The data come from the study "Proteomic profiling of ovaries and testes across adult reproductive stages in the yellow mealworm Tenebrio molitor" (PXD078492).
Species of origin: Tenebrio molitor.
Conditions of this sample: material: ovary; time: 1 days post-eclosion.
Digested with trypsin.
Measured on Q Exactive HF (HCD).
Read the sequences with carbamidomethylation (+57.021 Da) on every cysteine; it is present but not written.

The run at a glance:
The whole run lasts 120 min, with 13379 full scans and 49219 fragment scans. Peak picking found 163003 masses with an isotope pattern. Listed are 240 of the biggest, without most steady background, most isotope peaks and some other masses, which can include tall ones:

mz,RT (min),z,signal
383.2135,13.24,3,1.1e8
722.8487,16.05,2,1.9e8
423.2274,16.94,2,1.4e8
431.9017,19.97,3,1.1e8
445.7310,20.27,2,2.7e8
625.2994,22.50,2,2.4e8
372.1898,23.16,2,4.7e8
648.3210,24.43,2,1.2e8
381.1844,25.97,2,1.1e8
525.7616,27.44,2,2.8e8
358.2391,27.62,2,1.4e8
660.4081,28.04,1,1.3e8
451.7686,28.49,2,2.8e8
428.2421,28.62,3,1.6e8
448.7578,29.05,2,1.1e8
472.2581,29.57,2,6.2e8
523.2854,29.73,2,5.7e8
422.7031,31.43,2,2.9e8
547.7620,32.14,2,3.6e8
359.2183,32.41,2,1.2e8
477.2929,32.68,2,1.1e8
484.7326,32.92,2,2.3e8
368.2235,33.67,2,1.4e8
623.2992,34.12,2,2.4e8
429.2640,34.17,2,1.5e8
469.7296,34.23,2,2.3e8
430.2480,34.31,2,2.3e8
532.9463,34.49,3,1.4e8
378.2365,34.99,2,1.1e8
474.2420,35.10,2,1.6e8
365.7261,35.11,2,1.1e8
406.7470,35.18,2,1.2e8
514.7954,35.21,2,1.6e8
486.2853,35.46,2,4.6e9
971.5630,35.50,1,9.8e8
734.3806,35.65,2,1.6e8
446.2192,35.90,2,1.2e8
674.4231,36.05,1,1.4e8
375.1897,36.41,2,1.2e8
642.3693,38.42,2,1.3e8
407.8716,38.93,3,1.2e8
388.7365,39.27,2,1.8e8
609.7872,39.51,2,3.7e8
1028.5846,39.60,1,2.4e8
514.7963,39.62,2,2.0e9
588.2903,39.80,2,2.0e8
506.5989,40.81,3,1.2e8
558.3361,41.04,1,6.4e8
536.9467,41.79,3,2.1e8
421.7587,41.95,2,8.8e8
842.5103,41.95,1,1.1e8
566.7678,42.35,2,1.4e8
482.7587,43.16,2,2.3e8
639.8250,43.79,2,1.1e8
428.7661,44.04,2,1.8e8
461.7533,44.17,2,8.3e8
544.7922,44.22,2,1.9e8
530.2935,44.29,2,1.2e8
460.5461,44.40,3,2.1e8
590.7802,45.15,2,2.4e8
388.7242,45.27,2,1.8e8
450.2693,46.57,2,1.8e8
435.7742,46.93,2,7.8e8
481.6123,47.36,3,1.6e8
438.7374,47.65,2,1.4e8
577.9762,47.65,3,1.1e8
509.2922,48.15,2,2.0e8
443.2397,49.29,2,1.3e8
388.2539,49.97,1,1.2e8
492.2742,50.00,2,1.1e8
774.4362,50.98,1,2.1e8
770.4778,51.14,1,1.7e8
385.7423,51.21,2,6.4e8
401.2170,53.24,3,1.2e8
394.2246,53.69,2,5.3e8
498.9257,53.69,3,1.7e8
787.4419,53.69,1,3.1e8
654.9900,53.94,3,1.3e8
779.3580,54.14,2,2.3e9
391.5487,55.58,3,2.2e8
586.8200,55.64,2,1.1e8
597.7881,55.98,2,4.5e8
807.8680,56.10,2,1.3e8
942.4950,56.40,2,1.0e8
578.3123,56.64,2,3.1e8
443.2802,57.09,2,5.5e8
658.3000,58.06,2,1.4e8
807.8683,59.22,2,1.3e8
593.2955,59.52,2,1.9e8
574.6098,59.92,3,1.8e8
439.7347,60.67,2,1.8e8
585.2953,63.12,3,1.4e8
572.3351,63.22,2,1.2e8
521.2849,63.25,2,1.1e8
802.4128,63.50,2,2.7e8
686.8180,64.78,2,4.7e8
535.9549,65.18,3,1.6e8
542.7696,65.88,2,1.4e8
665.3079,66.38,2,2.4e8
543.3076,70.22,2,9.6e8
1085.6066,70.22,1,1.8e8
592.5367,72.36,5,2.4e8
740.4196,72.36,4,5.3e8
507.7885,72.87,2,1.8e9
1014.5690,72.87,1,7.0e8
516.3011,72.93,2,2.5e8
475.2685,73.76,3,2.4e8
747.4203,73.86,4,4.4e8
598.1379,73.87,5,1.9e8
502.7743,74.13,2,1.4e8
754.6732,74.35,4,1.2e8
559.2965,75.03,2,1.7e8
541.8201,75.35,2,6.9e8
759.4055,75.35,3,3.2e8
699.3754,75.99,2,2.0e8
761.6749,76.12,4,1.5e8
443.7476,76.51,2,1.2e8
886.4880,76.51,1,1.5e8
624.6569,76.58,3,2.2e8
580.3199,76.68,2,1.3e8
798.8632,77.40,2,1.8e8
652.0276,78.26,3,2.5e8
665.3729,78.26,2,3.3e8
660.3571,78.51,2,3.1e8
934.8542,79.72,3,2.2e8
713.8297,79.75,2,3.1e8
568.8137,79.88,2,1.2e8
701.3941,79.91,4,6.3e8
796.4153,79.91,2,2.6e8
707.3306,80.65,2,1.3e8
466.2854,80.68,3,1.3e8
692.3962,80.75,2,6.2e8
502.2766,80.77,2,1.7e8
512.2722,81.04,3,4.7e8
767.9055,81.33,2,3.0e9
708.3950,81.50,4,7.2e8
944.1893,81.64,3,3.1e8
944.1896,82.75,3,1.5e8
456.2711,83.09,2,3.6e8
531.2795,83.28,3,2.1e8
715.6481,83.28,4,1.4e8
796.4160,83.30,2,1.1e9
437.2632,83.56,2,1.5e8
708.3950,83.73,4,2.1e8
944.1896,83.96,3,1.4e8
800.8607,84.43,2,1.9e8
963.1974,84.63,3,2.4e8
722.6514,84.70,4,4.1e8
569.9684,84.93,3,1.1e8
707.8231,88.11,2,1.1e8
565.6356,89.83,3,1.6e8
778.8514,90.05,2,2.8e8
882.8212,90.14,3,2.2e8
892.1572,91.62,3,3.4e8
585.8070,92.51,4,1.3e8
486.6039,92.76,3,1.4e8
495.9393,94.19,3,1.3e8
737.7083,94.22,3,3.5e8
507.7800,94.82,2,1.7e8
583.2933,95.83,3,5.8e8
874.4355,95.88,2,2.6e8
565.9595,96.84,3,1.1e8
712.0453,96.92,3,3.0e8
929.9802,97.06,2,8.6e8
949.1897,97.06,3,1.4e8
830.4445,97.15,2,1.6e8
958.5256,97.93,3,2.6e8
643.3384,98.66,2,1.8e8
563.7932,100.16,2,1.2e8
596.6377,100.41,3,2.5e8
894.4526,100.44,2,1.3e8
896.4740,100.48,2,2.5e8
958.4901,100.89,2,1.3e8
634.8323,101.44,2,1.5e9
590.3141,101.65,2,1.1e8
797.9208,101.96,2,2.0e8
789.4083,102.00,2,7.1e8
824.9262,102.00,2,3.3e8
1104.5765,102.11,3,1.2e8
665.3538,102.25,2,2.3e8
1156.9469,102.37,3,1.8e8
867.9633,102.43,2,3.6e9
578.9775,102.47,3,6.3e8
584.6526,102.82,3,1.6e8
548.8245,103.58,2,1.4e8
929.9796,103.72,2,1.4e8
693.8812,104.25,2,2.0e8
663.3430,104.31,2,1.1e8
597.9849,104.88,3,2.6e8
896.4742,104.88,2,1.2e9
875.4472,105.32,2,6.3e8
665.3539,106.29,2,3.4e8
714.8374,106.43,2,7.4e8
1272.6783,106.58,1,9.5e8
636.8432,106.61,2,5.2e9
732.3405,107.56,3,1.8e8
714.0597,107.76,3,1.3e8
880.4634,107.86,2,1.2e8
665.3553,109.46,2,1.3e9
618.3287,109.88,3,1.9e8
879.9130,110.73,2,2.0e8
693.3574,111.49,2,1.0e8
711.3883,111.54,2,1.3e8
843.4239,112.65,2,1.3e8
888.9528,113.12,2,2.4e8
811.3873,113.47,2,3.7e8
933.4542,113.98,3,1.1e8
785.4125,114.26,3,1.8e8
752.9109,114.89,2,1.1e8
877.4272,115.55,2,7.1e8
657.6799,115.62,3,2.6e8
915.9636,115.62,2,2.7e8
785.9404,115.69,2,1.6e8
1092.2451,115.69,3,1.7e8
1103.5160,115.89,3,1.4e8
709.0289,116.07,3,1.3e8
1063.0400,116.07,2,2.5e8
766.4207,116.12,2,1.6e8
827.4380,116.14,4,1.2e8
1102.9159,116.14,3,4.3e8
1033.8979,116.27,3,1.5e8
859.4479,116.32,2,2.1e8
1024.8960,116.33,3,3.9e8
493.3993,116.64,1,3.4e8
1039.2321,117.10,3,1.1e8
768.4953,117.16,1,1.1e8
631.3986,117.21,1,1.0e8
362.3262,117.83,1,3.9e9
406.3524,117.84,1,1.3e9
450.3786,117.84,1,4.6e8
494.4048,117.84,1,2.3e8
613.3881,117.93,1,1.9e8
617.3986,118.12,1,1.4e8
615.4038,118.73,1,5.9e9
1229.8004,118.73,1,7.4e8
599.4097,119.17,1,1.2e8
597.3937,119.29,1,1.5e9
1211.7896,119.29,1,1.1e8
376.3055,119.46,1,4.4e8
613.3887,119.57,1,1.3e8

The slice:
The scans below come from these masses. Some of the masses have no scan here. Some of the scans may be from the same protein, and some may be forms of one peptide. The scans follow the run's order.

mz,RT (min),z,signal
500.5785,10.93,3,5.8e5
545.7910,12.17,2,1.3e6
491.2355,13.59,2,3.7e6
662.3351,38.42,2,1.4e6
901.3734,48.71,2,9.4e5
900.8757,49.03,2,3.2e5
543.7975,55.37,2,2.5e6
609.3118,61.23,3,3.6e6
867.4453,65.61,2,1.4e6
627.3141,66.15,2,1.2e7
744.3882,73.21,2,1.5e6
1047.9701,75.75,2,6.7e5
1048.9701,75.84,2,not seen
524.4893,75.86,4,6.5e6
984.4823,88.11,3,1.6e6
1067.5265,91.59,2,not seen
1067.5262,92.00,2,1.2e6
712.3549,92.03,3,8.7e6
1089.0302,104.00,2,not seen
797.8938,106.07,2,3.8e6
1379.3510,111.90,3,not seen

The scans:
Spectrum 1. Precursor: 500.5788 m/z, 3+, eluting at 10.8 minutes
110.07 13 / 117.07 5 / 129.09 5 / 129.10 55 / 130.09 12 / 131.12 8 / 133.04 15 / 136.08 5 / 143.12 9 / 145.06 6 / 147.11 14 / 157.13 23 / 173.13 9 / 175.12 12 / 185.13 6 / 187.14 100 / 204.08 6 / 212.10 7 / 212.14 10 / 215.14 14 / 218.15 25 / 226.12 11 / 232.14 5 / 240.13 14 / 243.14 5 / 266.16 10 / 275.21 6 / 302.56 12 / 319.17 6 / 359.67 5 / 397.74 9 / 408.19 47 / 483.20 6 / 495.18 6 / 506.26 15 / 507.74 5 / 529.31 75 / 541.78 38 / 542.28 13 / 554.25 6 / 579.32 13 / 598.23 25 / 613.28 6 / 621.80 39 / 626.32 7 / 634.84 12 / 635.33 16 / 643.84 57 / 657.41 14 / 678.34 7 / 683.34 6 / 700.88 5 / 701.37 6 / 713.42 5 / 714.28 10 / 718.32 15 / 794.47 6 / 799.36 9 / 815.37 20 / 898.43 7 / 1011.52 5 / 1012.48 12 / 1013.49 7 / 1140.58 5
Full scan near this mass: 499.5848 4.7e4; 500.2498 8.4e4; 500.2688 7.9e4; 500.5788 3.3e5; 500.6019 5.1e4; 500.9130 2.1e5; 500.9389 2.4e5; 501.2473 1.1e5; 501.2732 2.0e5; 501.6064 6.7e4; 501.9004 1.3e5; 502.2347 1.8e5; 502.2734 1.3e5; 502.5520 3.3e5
Plausible peptides:
  GSLCAGCHKPISGR, 99%
Source protein: RNA-splicing ligase RtcB homolog (GEV33_011812, A0A8J6HAA3)
Labelled peaks: 110.07 imm(H) | 117.07 a2+ | 133.04 imm(C(cam)) | 145.06 b2+ | 175.12 y1+ | 232.14 y2+ | 240.13 b3-H2O+ | 319.17 y3+ | 397.74 y7++ | 506.26 y9++ | 529.31 y5+ | 541.78 y10++ | 613.28 y11-NH3++ | 621.80 y11++ | 657.41 y6+ | 678.34 y12++ | 794.47 y7+ | 1011.52 y9+

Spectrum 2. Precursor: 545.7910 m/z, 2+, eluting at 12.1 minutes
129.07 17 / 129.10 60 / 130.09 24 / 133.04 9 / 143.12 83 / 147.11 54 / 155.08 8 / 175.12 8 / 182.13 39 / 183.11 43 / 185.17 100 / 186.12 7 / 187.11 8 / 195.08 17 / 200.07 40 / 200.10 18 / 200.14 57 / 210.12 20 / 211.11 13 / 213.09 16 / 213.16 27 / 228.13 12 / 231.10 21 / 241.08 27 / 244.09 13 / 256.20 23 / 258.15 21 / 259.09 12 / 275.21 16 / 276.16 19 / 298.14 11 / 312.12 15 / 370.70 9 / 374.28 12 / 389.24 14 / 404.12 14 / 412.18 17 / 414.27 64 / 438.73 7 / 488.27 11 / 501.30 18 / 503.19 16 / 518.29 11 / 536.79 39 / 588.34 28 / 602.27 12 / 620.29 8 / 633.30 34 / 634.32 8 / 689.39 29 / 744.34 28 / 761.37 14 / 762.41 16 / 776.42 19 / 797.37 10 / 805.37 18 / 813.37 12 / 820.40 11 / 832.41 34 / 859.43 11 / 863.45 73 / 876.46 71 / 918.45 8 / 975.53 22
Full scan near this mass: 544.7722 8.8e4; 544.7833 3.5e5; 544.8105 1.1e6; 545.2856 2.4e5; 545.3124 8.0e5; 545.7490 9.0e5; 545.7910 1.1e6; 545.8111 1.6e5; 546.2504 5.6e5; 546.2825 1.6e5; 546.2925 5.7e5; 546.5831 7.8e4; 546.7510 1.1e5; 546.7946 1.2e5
Plausible peptides:
  QVSSTSSPGLK, 99%
Source protein: Peptidoglycan-recognition protein (Tm-PGRP-SA, Q2MHG6)
Labelled peaks: 129.10 y1-H2O+ | 130.09 y1-NH3+ | 147.11 y1+ | 200.14 a2+ | 210.12 b2-H2O+ | 211.11 b2-NH3+ | 228.13 b2+ | 298.14 b3-NH3+ | 414.27 y4+ | 501.30 y5+ | 536.79 p-H2O++ | 588.34 y6+ | 689.39 y7+ | 776.42 y8+ | 813.37 b9-H2O+ | 863.45 y9+
Probable second peptide in the scan: IVNECVVKK, charge 2, m/z 544.81; its peaks: 213.16 b2+ | 275.21 y2+ | 374.28 y3+ | 762.41 y6+ | 876.46 y7+ | 975.53 y8+

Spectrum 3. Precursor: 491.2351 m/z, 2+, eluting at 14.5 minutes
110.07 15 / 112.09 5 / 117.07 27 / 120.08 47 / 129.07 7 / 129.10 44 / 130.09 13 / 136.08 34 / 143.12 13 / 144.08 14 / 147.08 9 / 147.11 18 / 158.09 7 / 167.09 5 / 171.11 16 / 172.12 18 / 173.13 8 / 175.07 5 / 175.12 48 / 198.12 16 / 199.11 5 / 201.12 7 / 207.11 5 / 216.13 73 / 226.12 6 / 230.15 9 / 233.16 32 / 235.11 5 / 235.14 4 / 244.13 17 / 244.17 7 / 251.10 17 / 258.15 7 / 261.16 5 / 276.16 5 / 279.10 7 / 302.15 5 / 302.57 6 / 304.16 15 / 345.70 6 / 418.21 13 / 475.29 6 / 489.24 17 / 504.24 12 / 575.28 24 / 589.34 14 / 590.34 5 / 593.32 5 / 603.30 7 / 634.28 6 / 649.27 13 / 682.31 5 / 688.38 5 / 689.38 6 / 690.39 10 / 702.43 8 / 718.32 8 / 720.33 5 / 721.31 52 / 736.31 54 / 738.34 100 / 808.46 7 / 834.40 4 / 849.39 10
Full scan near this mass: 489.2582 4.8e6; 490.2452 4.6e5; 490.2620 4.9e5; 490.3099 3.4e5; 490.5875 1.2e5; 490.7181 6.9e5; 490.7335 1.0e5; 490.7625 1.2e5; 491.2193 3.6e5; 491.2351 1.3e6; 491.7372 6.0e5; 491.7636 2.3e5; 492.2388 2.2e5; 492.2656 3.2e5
Plausible peptides:
  FISTENDR, 70%
Source protein: Uncharacterized protein (GEV33_008310, A0A8J6HHJ9), if the peptide is right
Labelled peaks: 112.09 imm(R-NH3) | 120.08 imm(F) | 158.09 y1-NH3+ | 175.12 y1+ | 233.16 a2+ | 261.16 b2+ | 634.28 y5+ | 721.31 y6+ | 834.40 y7+

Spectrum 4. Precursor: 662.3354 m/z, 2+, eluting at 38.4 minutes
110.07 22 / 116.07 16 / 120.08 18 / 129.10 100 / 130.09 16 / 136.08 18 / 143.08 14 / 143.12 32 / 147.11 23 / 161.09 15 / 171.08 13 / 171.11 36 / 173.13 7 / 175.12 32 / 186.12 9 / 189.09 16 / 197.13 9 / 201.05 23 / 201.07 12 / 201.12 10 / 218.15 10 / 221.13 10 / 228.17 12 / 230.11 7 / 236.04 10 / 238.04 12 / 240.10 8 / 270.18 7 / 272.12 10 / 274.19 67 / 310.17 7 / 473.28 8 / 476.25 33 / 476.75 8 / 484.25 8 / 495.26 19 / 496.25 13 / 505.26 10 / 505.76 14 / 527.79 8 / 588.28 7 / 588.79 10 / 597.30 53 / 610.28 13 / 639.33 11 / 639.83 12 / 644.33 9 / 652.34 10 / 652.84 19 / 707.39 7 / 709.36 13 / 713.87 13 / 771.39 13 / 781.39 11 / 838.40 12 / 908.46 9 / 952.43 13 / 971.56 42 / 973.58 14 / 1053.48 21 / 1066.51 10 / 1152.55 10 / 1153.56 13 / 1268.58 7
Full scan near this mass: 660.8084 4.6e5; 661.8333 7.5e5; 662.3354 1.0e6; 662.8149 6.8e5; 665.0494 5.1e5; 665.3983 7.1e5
Plausible peptides:
  AVVTNEVDGQYK via the M+1 peak, 99%
Source protein: Uncharacterized protein (GEV33_008310, A0A8J6HHJ9)
Labelled peaks: 129.10 y1-H2O+ | 130.09 y1-NH3+ | 136.08 imm(Y) | 143.12 a2+ | 147.11 y1+ | 171.11 b2+ | 270.18 b3+ | 272.12 internal VDG | 310.17 y2+ | 495.26 y4+ | 610.28 y5+ | 709.36 y6+ | 838.40 y7+ | 952.43 y8+ | 1053.48 y9+ | 1152.55 y10+ | 1153.56 y10+ isotope

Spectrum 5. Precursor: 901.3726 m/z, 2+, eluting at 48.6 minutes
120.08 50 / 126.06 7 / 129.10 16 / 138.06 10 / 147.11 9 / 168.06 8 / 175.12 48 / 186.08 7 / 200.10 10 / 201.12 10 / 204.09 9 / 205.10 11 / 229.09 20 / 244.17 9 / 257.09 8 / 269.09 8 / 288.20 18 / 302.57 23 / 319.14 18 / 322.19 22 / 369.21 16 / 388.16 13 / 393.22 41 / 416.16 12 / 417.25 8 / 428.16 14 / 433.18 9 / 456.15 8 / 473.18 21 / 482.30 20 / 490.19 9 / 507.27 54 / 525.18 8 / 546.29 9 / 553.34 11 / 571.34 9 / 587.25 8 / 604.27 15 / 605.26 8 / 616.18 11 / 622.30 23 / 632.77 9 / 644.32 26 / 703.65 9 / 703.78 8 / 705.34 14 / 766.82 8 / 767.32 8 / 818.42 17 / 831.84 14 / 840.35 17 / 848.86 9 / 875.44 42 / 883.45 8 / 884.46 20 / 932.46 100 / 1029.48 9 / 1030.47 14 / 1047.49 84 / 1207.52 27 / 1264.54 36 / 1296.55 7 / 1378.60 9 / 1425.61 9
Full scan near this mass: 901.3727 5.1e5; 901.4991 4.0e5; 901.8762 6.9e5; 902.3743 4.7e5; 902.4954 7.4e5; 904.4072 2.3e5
Plausible peptides:
  NNFETNESNESSSWR via the M+1 peak, 40%
Source protein: Uncharacterized protein (GEV33_008310, A0A8J6HHJ9), if the peptide is right
Labelled peaks: 120.08 imm(F) | 175.12 y1+ | 229.09 b2+ | 605.26 y5-NH3+ | 622.30 y5+ | 1296.55 y11+

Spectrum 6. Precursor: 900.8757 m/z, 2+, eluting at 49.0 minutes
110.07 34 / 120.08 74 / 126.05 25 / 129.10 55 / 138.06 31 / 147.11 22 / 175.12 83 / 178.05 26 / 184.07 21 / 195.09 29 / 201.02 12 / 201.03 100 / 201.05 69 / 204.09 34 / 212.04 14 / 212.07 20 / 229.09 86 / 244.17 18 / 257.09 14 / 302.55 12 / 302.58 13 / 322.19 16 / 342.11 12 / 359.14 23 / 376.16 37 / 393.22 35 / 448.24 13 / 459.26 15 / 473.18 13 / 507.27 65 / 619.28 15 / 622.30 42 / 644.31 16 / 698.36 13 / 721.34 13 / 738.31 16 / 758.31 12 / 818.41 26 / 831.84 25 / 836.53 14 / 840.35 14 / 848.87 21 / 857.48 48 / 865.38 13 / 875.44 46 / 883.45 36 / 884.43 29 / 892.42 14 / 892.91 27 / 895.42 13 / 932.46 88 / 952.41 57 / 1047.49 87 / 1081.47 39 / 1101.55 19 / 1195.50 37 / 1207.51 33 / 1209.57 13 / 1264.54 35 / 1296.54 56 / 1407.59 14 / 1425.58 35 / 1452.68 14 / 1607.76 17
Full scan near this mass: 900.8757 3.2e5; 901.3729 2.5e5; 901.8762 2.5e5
Plausible peptides:
  NNFETNESNESSSWR, 99%
Source protein: Uncharacterized protein (GEV33_008310, A0A8J6HHJ9)
Labelled peaks: 120.08 imm(F) | 175.12 y1+ | 212.07 b2-NH3+ | 229.09 b2+ | 359.14 b3-NH3+ | 376.16 b3+ | 448.24 y3+ | 622.30 y5+ | 865.38 y7+ | 952.41 y8+ | 1081.47 y9+ | 1195.50 y10+ | 1296.54 y11+ | 1407.59 y12-H2O+ | 1425.58 y12+

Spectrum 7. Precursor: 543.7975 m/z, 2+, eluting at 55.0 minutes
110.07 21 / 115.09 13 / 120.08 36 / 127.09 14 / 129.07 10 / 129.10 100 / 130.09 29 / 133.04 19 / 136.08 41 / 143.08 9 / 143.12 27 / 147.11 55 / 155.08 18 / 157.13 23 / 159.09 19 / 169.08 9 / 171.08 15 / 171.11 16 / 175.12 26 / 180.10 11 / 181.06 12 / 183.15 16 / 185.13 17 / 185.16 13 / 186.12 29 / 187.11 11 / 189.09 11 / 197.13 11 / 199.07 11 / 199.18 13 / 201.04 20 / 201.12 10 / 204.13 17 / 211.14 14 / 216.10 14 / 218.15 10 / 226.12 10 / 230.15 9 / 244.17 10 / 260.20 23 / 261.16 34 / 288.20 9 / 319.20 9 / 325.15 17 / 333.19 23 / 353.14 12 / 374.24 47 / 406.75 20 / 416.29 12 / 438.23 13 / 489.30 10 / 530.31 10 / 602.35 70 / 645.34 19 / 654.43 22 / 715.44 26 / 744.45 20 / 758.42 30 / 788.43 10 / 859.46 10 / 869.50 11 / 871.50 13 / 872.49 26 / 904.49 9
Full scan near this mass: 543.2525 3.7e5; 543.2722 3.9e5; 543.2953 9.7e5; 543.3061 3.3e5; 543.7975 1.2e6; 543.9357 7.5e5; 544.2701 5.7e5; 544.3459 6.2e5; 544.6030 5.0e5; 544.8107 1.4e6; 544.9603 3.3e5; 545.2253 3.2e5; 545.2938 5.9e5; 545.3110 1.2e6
Plausible peptides:
  ESGPLGEGVLK via the M+1 peak, 90%
Labelled peaks: 129.10 y1-H2O+ | 130.09 y1-NH3+ | 147.11 y1+ | 189.09 a2+ | 199.07 b2-H2O+ | 260.20 y2+ | 353.14 b4-H2O+ | 406.75 y8++ | 416.29 y4+ | 602.35 y6+ | 715.44 y7+ | 869.50 y9+

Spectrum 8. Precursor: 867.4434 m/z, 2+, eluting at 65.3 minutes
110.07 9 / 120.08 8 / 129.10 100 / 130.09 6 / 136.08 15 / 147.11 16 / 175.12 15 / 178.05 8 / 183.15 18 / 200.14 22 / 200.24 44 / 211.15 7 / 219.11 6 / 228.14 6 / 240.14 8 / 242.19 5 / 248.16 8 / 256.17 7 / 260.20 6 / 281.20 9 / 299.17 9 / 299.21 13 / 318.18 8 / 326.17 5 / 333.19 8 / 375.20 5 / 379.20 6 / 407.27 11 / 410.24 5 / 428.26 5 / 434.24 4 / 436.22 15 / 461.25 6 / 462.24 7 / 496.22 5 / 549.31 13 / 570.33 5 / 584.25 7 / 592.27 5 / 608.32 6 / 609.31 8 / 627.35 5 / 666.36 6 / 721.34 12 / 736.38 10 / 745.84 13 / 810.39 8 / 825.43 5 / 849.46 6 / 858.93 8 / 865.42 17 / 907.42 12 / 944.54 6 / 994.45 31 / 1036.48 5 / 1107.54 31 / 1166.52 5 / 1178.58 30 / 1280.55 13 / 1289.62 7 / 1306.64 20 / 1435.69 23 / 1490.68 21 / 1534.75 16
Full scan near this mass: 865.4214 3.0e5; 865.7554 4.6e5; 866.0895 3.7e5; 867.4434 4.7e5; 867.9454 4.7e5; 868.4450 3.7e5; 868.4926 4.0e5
Plausible peptides:
  IKPIDEEWTSAASER via the M+2 peak, 80%
Source protein: Uncharacterized protein (GEV33_008310, A0A8J6HHJ9), if the peptide is right
Labelled peaks: 175.12 y1+ | 242.19 b2+ | 462.24 y4+ | 721.34 y7+ | 745.84 y13++ | 825.43 b7+ | 907.42 y8+ | 1036.48 y9+ | 1280.55 y11+ | 1490.68 y13+

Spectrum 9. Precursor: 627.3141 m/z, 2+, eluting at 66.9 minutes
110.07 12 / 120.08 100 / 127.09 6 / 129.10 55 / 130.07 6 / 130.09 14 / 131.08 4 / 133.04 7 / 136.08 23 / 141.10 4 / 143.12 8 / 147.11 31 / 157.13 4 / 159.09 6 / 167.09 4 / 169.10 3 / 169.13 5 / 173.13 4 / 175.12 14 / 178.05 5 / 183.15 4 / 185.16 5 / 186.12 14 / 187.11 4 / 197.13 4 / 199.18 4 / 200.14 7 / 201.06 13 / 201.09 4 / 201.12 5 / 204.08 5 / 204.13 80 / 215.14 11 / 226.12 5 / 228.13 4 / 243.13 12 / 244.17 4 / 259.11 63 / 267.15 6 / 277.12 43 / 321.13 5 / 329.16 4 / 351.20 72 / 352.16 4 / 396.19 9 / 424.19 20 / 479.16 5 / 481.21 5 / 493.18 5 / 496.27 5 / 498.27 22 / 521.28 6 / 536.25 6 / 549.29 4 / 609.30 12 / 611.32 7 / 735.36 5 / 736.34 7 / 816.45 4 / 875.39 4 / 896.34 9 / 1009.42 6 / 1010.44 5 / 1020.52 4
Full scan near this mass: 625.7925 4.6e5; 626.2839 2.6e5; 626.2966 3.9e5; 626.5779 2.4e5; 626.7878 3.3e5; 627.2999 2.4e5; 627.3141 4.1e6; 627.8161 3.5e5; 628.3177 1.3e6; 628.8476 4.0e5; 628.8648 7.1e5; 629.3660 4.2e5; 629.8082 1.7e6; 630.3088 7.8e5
Plausible peptides: unknown

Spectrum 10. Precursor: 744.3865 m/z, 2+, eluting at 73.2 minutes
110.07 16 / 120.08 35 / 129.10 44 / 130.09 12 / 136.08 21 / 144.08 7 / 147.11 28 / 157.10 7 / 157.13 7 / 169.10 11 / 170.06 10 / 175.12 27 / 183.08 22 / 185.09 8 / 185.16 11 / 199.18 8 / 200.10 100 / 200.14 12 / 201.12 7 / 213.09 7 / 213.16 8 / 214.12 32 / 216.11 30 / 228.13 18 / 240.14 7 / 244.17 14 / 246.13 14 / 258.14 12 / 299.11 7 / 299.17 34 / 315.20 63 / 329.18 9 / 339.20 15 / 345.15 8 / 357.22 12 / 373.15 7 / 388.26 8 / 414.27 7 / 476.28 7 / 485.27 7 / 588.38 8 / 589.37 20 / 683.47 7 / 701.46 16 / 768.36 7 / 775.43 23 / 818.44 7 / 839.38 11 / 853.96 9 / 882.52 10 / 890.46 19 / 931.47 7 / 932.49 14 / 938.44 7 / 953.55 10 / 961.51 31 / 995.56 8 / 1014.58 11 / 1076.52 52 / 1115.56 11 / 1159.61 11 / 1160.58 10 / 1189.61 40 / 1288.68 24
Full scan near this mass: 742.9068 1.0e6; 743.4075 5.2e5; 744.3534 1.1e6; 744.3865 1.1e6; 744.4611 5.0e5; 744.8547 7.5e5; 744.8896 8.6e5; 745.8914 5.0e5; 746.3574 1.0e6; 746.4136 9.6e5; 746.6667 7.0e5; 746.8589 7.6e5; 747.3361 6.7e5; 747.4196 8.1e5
Plausible peptides:
  AQVLDADADITTVR, 99%
Source protein: Uncharacterized protein (GEV33_008310, A0A8J6HHJ9)
Labelled peaks: 175.12 y1+ | 183.08 b2-NH3+ | 200.10 b2+ | 299.17 b3+ | 476.28 y4+ | 589.37 y5+ | 775.43 y7+ | 890.46 y8+ | 1076.52 y10+ | 1189.61 y11+ | 1288.68 y12+

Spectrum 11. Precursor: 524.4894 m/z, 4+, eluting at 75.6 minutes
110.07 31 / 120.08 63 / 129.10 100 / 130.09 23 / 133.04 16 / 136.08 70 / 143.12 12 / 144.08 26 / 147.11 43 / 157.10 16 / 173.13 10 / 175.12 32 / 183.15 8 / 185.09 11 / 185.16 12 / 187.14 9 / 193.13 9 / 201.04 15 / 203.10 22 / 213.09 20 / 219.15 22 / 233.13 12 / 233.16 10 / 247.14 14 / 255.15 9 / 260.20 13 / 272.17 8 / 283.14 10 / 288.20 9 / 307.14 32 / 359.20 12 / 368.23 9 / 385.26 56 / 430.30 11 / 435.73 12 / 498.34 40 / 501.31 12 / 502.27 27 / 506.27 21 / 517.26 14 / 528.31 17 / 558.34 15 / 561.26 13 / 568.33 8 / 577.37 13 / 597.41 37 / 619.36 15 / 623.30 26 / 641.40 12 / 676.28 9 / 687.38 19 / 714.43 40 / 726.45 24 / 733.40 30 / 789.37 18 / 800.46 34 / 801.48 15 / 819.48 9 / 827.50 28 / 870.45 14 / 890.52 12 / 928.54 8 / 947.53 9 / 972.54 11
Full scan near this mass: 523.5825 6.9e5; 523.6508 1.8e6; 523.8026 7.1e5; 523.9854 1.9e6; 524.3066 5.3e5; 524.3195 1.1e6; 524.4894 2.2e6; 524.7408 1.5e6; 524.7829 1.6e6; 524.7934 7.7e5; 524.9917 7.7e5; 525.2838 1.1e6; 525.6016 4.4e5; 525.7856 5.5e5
Plausible peptides:
  DGKPYCEPDYHNLFSPR, 99%
Source protein: RNA-splicing ligase RtcB homolog (GEV33_011812, A0A8J6HAA3)
Labelled peaks: 110.07 imm(H) | 120.08 imm(F) | 133.04 imm(C(cam)) | 136.08 imm(Y) | 175.12 y1+ | 255.15 y2-NH3+ | 272.17 y2+ | 283.14 b3-H2O+ | 359.20 y3+ | 435.73 y7++ | 506.27 y4+ | 517.26 y8++ | 561.26 b5+ | 619.36 y5+ | 623.30 y10++ | 733.40 y6+ | 870.45 y7+
Probable second peptide in the scan: KVATQLTTEVLPIR, charge 3, m/z 523.65; its peaks: 288.20 y2+ | 385.26 y3+ | 498.34 y4+ | 528.31 b5+ | 597.41 y5+ | 641.40 b6+ | 726.45 y6+ | 827.50 y7+ | 928.54 y8+ | 972.54 b9+

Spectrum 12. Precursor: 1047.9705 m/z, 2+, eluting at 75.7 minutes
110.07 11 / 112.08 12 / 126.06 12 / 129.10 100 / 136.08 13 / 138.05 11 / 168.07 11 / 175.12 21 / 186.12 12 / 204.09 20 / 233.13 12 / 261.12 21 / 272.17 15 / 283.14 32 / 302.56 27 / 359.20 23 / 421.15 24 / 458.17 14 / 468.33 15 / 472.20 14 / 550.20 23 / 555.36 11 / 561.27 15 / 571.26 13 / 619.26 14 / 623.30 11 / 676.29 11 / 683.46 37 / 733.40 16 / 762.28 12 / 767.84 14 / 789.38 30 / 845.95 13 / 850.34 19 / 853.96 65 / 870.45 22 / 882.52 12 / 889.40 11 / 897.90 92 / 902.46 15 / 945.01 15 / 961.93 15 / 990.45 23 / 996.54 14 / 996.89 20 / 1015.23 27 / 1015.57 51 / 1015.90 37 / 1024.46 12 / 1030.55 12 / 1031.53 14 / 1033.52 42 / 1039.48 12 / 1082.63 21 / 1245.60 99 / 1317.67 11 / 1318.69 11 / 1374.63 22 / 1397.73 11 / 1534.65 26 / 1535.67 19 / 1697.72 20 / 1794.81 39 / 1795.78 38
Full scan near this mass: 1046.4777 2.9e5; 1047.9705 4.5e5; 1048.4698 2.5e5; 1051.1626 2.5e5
The same neutral mass as scan 11, at another charge and at about the same time. Recurring here: scan 11's b5+, y1+, y2+, y3+, y6+, y7+ and y10++.
Plausible peptides:
  DGKPYCEPDYHNLFSPR, 99%
Source protein: RNA-splicing ligase RtcB homolog (GEV33_011812, A0A8J6HAA3)
Labelled peaks: 110.07 imm(H) | 136.08 imm(Y) | 175.12 y1+ | 186.12 internal GK | 233.13 internal PY-CO | 261.12 internal PY | 272.17 y2+ | 283.14 b3-H2O+ | 359.20 y3+ | 421.15 internal PYC | 550.20 internal PYCE | 561.27 b5+ | 623.30 y10++ | 733.40 y6+ | 762.28 internal PYCEPD | 767.84 y12++ | 850.34 b7+ | 870.45 y7+ | 889.40 y14-NH3++ | 897.90 y14++ | 961.93 y15++ | 990.45 y16++ | 1033.52 y8+ | 1245.60 y10+ | 1374.63 y11+ | 1534.65 y12+ | 1697.72 y13+ | 1794.81 y14+

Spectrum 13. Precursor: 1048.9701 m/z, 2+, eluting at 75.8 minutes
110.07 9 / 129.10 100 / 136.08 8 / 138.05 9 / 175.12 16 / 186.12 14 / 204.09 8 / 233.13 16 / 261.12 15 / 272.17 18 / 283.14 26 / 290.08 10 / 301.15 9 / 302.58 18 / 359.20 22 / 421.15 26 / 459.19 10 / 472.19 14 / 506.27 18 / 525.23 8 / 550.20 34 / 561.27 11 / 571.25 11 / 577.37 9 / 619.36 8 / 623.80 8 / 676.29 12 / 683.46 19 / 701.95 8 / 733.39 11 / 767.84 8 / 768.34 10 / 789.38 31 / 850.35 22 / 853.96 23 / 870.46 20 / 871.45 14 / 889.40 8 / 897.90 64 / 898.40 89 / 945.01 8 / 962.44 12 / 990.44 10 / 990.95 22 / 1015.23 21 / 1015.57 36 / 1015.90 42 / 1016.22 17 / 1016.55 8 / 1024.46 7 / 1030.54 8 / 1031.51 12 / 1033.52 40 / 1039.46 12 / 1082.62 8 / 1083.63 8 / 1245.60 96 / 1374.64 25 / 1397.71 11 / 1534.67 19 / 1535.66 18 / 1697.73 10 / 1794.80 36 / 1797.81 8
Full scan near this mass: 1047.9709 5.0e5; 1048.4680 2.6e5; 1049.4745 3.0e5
Plausible peptides:
  DGKPYCEPDYHNLFSPR via the M+2 peak, 99%
Source protein: RNA-splicing ligase RtcB homolog (GEV33_011812, A0A8J6HAA3)
Labelled peaks: 110.07 imm(H) | 136.08 imm(Y) | 175.12 y1+ | 186.12 internal GK | 233.13 internal PY-CO | 261.12 internal PY | 272.17 y2+ | 283.14 b3-H2O+ | 290.08 internal CE | 301.15 b3+ | 359.20 y3+ | 421.15 internal PYC | 506.27 y4+ | 550.20 internal PYCE | 561.27 b5+ | 619.36 y5+ | 733.39 y6+ | 767.84 y12++ | 768.34 y12++ isotope | 850.35 b7+ | 870.46 y7+ | 897.90 y14++ | 898.40 y14++ isotope | 990.44 y16++ | 990.95 y16++ isotope | 1033.52 y8+ | 1039.46 p-NH3++ | 1245.60 y10+ | 1374.64 y11+ | 1534.67 y12+ | 1697.73 y13+ | 1794.80 y14+

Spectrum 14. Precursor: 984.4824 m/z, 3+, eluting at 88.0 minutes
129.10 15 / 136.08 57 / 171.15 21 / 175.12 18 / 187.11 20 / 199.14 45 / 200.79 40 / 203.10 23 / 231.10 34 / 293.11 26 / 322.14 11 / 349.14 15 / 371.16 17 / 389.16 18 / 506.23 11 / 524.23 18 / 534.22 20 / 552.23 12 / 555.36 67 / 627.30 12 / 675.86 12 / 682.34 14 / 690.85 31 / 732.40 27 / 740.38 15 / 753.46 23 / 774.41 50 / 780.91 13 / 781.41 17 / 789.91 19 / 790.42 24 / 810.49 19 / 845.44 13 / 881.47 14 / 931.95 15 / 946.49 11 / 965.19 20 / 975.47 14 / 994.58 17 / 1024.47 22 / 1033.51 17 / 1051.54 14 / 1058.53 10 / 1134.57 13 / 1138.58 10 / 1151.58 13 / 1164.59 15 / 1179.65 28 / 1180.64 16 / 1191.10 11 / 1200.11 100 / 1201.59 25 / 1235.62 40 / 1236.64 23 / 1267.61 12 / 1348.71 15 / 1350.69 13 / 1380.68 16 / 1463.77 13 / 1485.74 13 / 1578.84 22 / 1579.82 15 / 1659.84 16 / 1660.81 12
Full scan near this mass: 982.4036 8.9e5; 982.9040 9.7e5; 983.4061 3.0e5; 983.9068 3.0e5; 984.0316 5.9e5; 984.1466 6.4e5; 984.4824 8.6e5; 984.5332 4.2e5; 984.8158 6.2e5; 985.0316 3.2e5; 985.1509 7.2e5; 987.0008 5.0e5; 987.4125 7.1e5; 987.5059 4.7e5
Plausible peptides:
  TETGYPGETELISSHITTSTAPAASTATR via the M+1 peak, 99%
Source protein: RNA-splicing ligase RtcB homolog (GEV33_011812, A0A8J6HAA3)
Labelled peaks: 136.08 imm(Y) | 175.12 y1+ | 203.10 a2+ | 231.10 b2+ | 322.14 internal TGY | 371.16 b4-H2O+ | 389.16 b4+ | 524.23 a5+ | 534.22 b5-H2O+ | 552.23 b5+ | 627.30 internal PGETEL | 774.41 y8+ | 845.44 y9+ | 946.49 y10+ | 1033.51 y11+ | 1058.53 y21++ | 1134.57 y12+ | 1151.58 y23++ | 1191.10 y24-H2O++ | 1200.11 y24++ | 1235.62 y13+ | 1348.71 y14+ | 1485.74 y15+ | 1659.84 y17+

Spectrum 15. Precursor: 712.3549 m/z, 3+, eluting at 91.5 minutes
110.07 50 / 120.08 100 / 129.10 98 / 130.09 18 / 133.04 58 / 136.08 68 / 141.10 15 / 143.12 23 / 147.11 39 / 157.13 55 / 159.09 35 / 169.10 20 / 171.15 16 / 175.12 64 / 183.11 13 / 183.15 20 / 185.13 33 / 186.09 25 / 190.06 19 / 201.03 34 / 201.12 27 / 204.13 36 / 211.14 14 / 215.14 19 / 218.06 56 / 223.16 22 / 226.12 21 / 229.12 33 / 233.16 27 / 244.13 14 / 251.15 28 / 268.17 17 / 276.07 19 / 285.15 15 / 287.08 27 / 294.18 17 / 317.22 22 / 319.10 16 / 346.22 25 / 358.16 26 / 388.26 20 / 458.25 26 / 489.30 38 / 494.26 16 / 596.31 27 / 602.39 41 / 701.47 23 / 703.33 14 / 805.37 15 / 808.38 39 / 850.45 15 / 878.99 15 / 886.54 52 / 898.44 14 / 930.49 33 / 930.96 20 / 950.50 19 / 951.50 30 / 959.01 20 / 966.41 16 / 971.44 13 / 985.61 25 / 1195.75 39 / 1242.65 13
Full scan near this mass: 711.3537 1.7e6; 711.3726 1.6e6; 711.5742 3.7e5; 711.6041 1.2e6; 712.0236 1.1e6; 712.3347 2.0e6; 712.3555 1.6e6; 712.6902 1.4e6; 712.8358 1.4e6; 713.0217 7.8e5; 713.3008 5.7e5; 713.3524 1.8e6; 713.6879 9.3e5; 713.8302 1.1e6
Plausible peptides:
  GCCSACDKPIVGQVITALGK via the M+1 peak, 99%
Source protein: RNA-splicing ligase RtcB homolog (GEV33_011812, A0A8J6HAA3)
Labelled peaks: 129.10 y1-H2O+ | 130.09 y1-NH3+ | 133.04 imm(C(cam)) | 147.11 y1+ | 190.06 a2+ | 204.13 y2+ | 218.06 b2+ | 285.15 internal VGQ | 317.22 y3+ | 319.10 internal CSA | 388.26 y4+ | 489.30 y5+ | 602.39 y6+ | 878.99 y17++ | 886.54 y9+ | 959.01 y18++ | 985.61 y10+ | 1195.75 y12+

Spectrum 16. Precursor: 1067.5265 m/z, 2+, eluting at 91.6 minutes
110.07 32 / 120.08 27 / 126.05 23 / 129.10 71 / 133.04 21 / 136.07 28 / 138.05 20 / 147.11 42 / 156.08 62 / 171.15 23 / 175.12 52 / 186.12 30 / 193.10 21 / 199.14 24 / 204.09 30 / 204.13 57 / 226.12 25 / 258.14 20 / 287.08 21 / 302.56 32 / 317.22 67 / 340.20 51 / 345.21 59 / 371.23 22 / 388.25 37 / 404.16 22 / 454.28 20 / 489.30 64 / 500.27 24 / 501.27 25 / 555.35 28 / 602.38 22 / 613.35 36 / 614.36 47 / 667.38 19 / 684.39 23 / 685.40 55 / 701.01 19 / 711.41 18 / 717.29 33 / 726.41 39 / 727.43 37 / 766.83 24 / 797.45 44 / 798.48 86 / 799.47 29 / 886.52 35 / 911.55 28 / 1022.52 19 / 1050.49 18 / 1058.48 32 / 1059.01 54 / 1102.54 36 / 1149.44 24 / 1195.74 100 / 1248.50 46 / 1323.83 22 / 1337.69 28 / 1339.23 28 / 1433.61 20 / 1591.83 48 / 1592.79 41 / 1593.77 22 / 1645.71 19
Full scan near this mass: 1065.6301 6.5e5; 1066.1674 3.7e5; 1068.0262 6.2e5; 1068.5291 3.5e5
Plausible peptides:
  GCCSACDKPIVGQVITALGK, 99%
Source protein: RNA-splicing ligase RtcB homolog (GEV33_011812, A0A8J6HAA3)
Labelled peaks: 129.10 y1-H2O+ | 133.04 imm(C(cam)) | 147.11 y1+ | 186.12 y2-H2O+ | 204.13 y2+ | 317.22 y3+ | 371.23 y4-NH3+ | 388.25 y4+ | 404.16 internal CDK | 489.30 y5+ | 602.38 y6+ | 711.41 y14-NH3++ | 717.29 b13++ | 766.83 b14++ | 886.52 y9+ | 1059.01 p-NH3++ | 1149.44 b10+ | 1195.74 y12+ | 1248.50 b11+ | 1323.83 y13+ | 1433.61 b13+ | 1645.71 b15+

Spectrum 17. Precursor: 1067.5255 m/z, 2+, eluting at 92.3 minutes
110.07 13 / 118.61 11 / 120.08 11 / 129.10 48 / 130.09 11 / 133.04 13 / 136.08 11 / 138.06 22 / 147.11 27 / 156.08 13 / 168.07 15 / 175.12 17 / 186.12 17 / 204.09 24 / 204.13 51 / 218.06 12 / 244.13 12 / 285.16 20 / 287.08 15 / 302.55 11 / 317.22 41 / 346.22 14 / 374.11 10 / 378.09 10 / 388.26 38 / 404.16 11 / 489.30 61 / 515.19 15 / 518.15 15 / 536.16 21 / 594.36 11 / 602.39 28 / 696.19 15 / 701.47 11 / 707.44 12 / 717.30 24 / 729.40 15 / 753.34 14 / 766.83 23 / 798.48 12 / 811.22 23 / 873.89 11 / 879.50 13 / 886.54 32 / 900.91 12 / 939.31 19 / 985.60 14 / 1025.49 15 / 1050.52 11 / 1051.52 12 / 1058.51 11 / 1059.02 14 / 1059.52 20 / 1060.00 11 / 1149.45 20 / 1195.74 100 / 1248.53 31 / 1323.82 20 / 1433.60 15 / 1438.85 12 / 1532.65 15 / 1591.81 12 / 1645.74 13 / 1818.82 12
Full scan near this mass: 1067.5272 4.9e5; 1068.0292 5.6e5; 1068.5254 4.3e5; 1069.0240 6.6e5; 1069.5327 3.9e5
The same precursor as scan 16. Recurring here: scan 16's y2+, y3+, y4+, y5+, y6+, y9+, y12+ and y13+.
Plausible peptides:
  GCCSACDKPIVGQVITALGK, 99%
Source protein: RNA-splicing ligase RtcB homolog (GEV33_011812, A0A8J6HAA3)
Labelled peaks: 129.10 y1-H2O+ | 130.09 y1-NH3+ | 133.04 imm(C(cam)) | 147.11 y1+ | 186.12 y2-H2O+ | 204.13 y2+ | 218.06 b2+ | 244.13 internal DK | 285.16 internal VGQ | 317.22 y3+ | 378.09 b3+ | 388.26 y4+ | 404.16 internal CDK | 489.30 y5+ | 518.15 b5-H2O+ | 536.16 b5+ | 594.36 internal PIVGQV | 602.39 y6+ | 696.19 b6+ | 717.30 b13++ | 766.83 b14++ | 811.22 b7+ | 873.89 b16++ | 886.54 y9+ | 900.91 b17-NH3++ | 939.31 b8+ | 985.60 y10+ | 1059.02 p-NH3++ | 1059.52 p-NH3++ isotope | 1149.45 b10+ | 1195.74 y12+ | 1248.53 b11+ | 1323.82 y13+ | 1433.60 b13+ | 1438.85 y14+ | 1532.65 b14+ | 1645.74 b15+

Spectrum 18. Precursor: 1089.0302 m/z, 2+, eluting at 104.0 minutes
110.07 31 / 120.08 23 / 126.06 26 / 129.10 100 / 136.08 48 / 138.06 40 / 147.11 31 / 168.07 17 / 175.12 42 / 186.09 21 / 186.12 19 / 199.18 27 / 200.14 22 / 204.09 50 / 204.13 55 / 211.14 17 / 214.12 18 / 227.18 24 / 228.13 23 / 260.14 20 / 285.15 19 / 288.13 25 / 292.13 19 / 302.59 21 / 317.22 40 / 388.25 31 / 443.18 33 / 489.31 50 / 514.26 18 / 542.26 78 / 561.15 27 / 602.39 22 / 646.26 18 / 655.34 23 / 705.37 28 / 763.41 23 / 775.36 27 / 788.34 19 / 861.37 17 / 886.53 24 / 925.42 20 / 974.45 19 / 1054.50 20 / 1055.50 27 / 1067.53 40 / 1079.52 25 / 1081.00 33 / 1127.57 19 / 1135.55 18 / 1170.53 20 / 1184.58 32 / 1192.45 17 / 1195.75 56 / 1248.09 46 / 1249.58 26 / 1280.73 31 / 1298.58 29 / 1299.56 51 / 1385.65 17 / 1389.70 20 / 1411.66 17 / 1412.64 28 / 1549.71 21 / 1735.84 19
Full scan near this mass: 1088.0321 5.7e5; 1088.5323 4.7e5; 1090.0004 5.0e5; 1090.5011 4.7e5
Plausible peptides:
  (+43.01)-GCCSACDKPIVGQVITALGK, 30%
Source protein: RNA-splicing ligase RtcB homolog (GEV33_011812, A0A8J6HAA3), if the peptide is right
Labelled peaks: 129.10 y1-H2O+ | 147.11 y1+ | 186.12 y2-H2O+ | 204.13 y2+ | 285.15 internal VGQ | 317.22 y3+ | 388.25 y4+ | 489.31 y5+ | 561.15 b5-H2O+ | 602.39 y6+ | 646.26 b11++ | 788.34 b14++ | 886.53 y9+ | 1192.45 b10+ | 1195.75 y12+

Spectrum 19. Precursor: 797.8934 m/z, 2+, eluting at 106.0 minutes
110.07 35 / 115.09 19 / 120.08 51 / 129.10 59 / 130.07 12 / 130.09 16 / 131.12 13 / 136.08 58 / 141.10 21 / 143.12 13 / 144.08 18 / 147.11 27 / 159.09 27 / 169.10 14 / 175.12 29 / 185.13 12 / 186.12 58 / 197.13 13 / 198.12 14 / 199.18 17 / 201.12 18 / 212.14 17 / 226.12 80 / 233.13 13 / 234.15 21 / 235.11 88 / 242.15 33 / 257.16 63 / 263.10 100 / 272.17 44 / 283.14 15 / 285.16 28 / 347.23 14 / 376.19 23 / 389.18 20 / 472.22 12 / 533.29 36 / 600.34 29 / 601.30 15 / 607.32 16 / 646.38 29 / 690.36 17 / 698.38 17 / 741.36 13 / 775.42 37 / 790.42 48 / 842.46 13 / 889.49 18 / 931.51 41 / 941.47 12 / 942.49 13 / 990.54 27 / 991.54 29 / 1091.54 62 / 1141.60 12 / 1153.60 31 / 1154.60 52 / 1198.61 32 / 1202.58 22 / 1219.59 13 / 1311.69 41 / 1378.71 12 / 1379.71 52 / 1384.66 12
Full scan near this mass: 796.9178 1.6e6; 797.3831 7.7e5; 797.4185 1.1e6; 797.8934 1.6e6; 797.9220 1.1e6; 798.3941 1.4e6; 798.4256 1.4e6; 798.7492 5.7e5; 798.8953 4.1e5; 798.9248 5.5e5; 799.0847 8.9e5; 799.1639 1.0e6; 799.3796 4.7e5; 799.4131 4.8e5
Plausible peptides:
  DFLQCGVELGELSK, 99%
Source protein: Peptidoglycan-recognition protein (Tm-PGRP-SA, Q2MHG6)
Labelled peaks: 120.08 imm(F) | 129.10 y1-H2O+ | 130.09 y1-NH3+ | 147.11 y1+ | 234.15 y2+ | 235.11 a2+ | 263.10 b2+ | 347.23 y3+ | 376.19 b3+ | 533.29 y5+ | 601.30 y11-H2O++ | 646.38 y6+ | 775.42 y7+ | 931.51 y9+ | 1091.54 y10+ | 1202.58 y11-NH3+ | 1219.59 y11+

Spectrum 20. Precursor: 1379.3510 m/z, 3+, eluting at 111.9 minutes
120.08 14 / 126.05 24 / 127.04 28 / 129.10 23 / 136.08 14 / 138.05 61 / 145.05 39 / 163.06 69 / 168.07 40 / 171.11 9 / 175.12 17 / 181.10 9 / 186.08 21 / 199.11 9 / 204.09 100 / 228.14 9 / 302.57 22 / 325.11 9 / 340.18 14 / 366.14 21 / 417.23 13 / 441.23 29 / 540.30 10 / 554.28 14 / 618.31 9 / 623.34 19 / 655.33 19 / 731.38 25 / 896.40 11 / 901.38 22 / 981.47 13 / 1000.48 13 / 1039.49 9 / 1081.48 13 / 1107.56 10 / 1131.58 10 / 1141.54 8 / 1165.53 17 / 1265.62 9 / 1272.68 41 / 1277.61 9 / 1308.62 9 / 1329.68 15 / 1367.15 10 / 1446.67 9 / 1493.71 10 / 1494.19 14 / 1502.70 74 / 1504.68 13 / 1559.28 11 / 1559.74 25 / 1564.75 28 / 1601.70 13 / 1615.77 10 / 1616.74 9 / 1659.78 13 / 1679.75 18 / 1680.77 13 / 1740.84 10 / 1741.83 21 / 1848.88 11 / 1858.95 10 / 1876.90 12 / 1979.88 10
Plausible peptides:
  TPLEVDYSLIPIENVVVHHTVTHTCDSESECATLLR via the M+1 peak, 90%
Source protein: Peptidoglycan-recognition protein (Tm-PGRP-SA, Q2MHG6)
Labelled peaks: 136.08 imm(Y) | 171.11 a2+ | 175.12 y1+ | 181.10 b2-H2O+ | 199.11 b2+ | 340.18 internal PLE | 441.23 b4+ | 540.30 b5+ | 554.28 internal PLEVD | 655.33 b6+ | 1000.48 b9-H2O+ | 1131.58 b10+ | 1165.53 y10+ | 1493.71 y26-H2O++ | 1494.19 y26-NH3++ | 1502.70 y26++ | 1559.28 y27++ | 1615.77 y28++ | 1740.84 y30++ | 1979.88 y17+

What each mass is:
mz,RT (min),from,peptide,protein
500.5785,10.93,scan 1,GSLCAGCHKPISGR,RNA-splicing ligase RtcB homolog (A0A8J6HAA3)
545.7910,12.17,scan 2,QVSSTSSPGLK,Tm-PGRP-SA
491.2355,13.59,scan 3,FISTENDR (uncertain),"Uncharacterized protein (A0A8J6HHJ9), if the peptide is right"
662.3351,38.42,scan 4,AVVTNEVDGQYK via the M+1 peak,Uncharacterized protein (A0A8J6HHJ9)
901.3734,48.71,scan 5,NNFETNESNESSSWR via the M+1 peak (only a guess),"Uncharacterized protein (A0A8J6HHJ9), if the peptide is right"
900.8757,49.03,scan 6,NNFETNESNESSSWR,Uncharacterized protein (A0A8J6HHJ9)
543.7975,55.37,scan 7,ESGPLGEGVLK via the M+1 peak,-
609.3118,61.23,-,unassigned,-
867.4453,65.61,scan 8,IKPIDEEWTSAASER via the M+2 peak (uncertain),"Uncharacterized protein (A0A8J6HHJ9), if the peptide is right"
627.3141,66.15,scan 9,unassigned,-
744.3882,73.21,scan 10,AQVLDADADITTVR,Uncharacterized protein (A0A8J6HHJ9)
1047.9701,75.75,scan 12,DGKPYCEPDYHNLFSPR,RNA-splicing ligase RtcB homolog (A0A8J6HAA3)
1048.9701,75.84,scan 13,DGKPYCEPDYHNLFSPR via the M+2 peak,RNA-splicing ligase RtcB homolog (A0A8J6HAA3)
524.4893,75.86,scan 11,DGKPYCEPDYHNLFSPR,RNA-splicing ligase RtcB homolog (A0A8J6HAA3)
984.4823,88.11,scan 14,TETGYPGETELISSHITTSTAPAASTATR via the M+1 peak,RNA-splicing ligase RtcB homolog (A0A8J6HAA3)
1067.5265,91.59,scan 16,GCCSACDKPIVGQVITALGK,RNA-splicing ligase RtcB homolog (A0A8J6HAA3)
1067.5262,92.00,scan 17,GCCSACDKPIVGQVITALGK,RNA-splicing ligase RtcB homolog (A0A8J6HAA3)
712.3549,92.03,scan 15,GCCSACDKPIVGQVITALGK via the M+1 peak,RNA-splicing ligase RtcB homolog (A0A8J6HAA3)
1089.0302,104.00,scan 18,(+43.01)-GCCSACDKPIVGQVITALGK (only a guess),"RNA-splicing ligase RtcB homolog (A0A8J6HAA3), if the peptide is right"
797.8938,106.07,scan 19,DFLQCGVELGELSK,Tm-PGRP-SA
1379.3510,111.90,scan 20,TPLEVDYSLIPIENVVVHHTVTHTCDSESECATLLR via the M+1 peak,Tm-PGRP-SA

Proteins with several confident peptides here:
- Scans 1, 11, 12, 13, 14, 15, 16 and 17: 4 peptides of RNA-splicing ligase RtcB homolog (GEV33_011812, A0A8J6HAA3). These scans cover residues 678-706, 852-871, 896-912 and 1028-1041 of its 1584 residues. Scan 18 may belong here too.
- Scans 2, 19 and 20: 3 peptides of Peptidoglycan-recognition protein (Tm-PGRP-SA, Q2MHG6). These scans cover residues 38-73, 144-157 and 166-176 of its 193 residues.
- Scans 4, 6 and 10: 3 peptides of Uncharacterized protein (GEV33_008310, A0A8J6HHJ9). These scans cover residues 1337-1348, 1698-1712 and 2541-2554 of its 3444 residues. Scans 3, 5 and 8 may belong here too.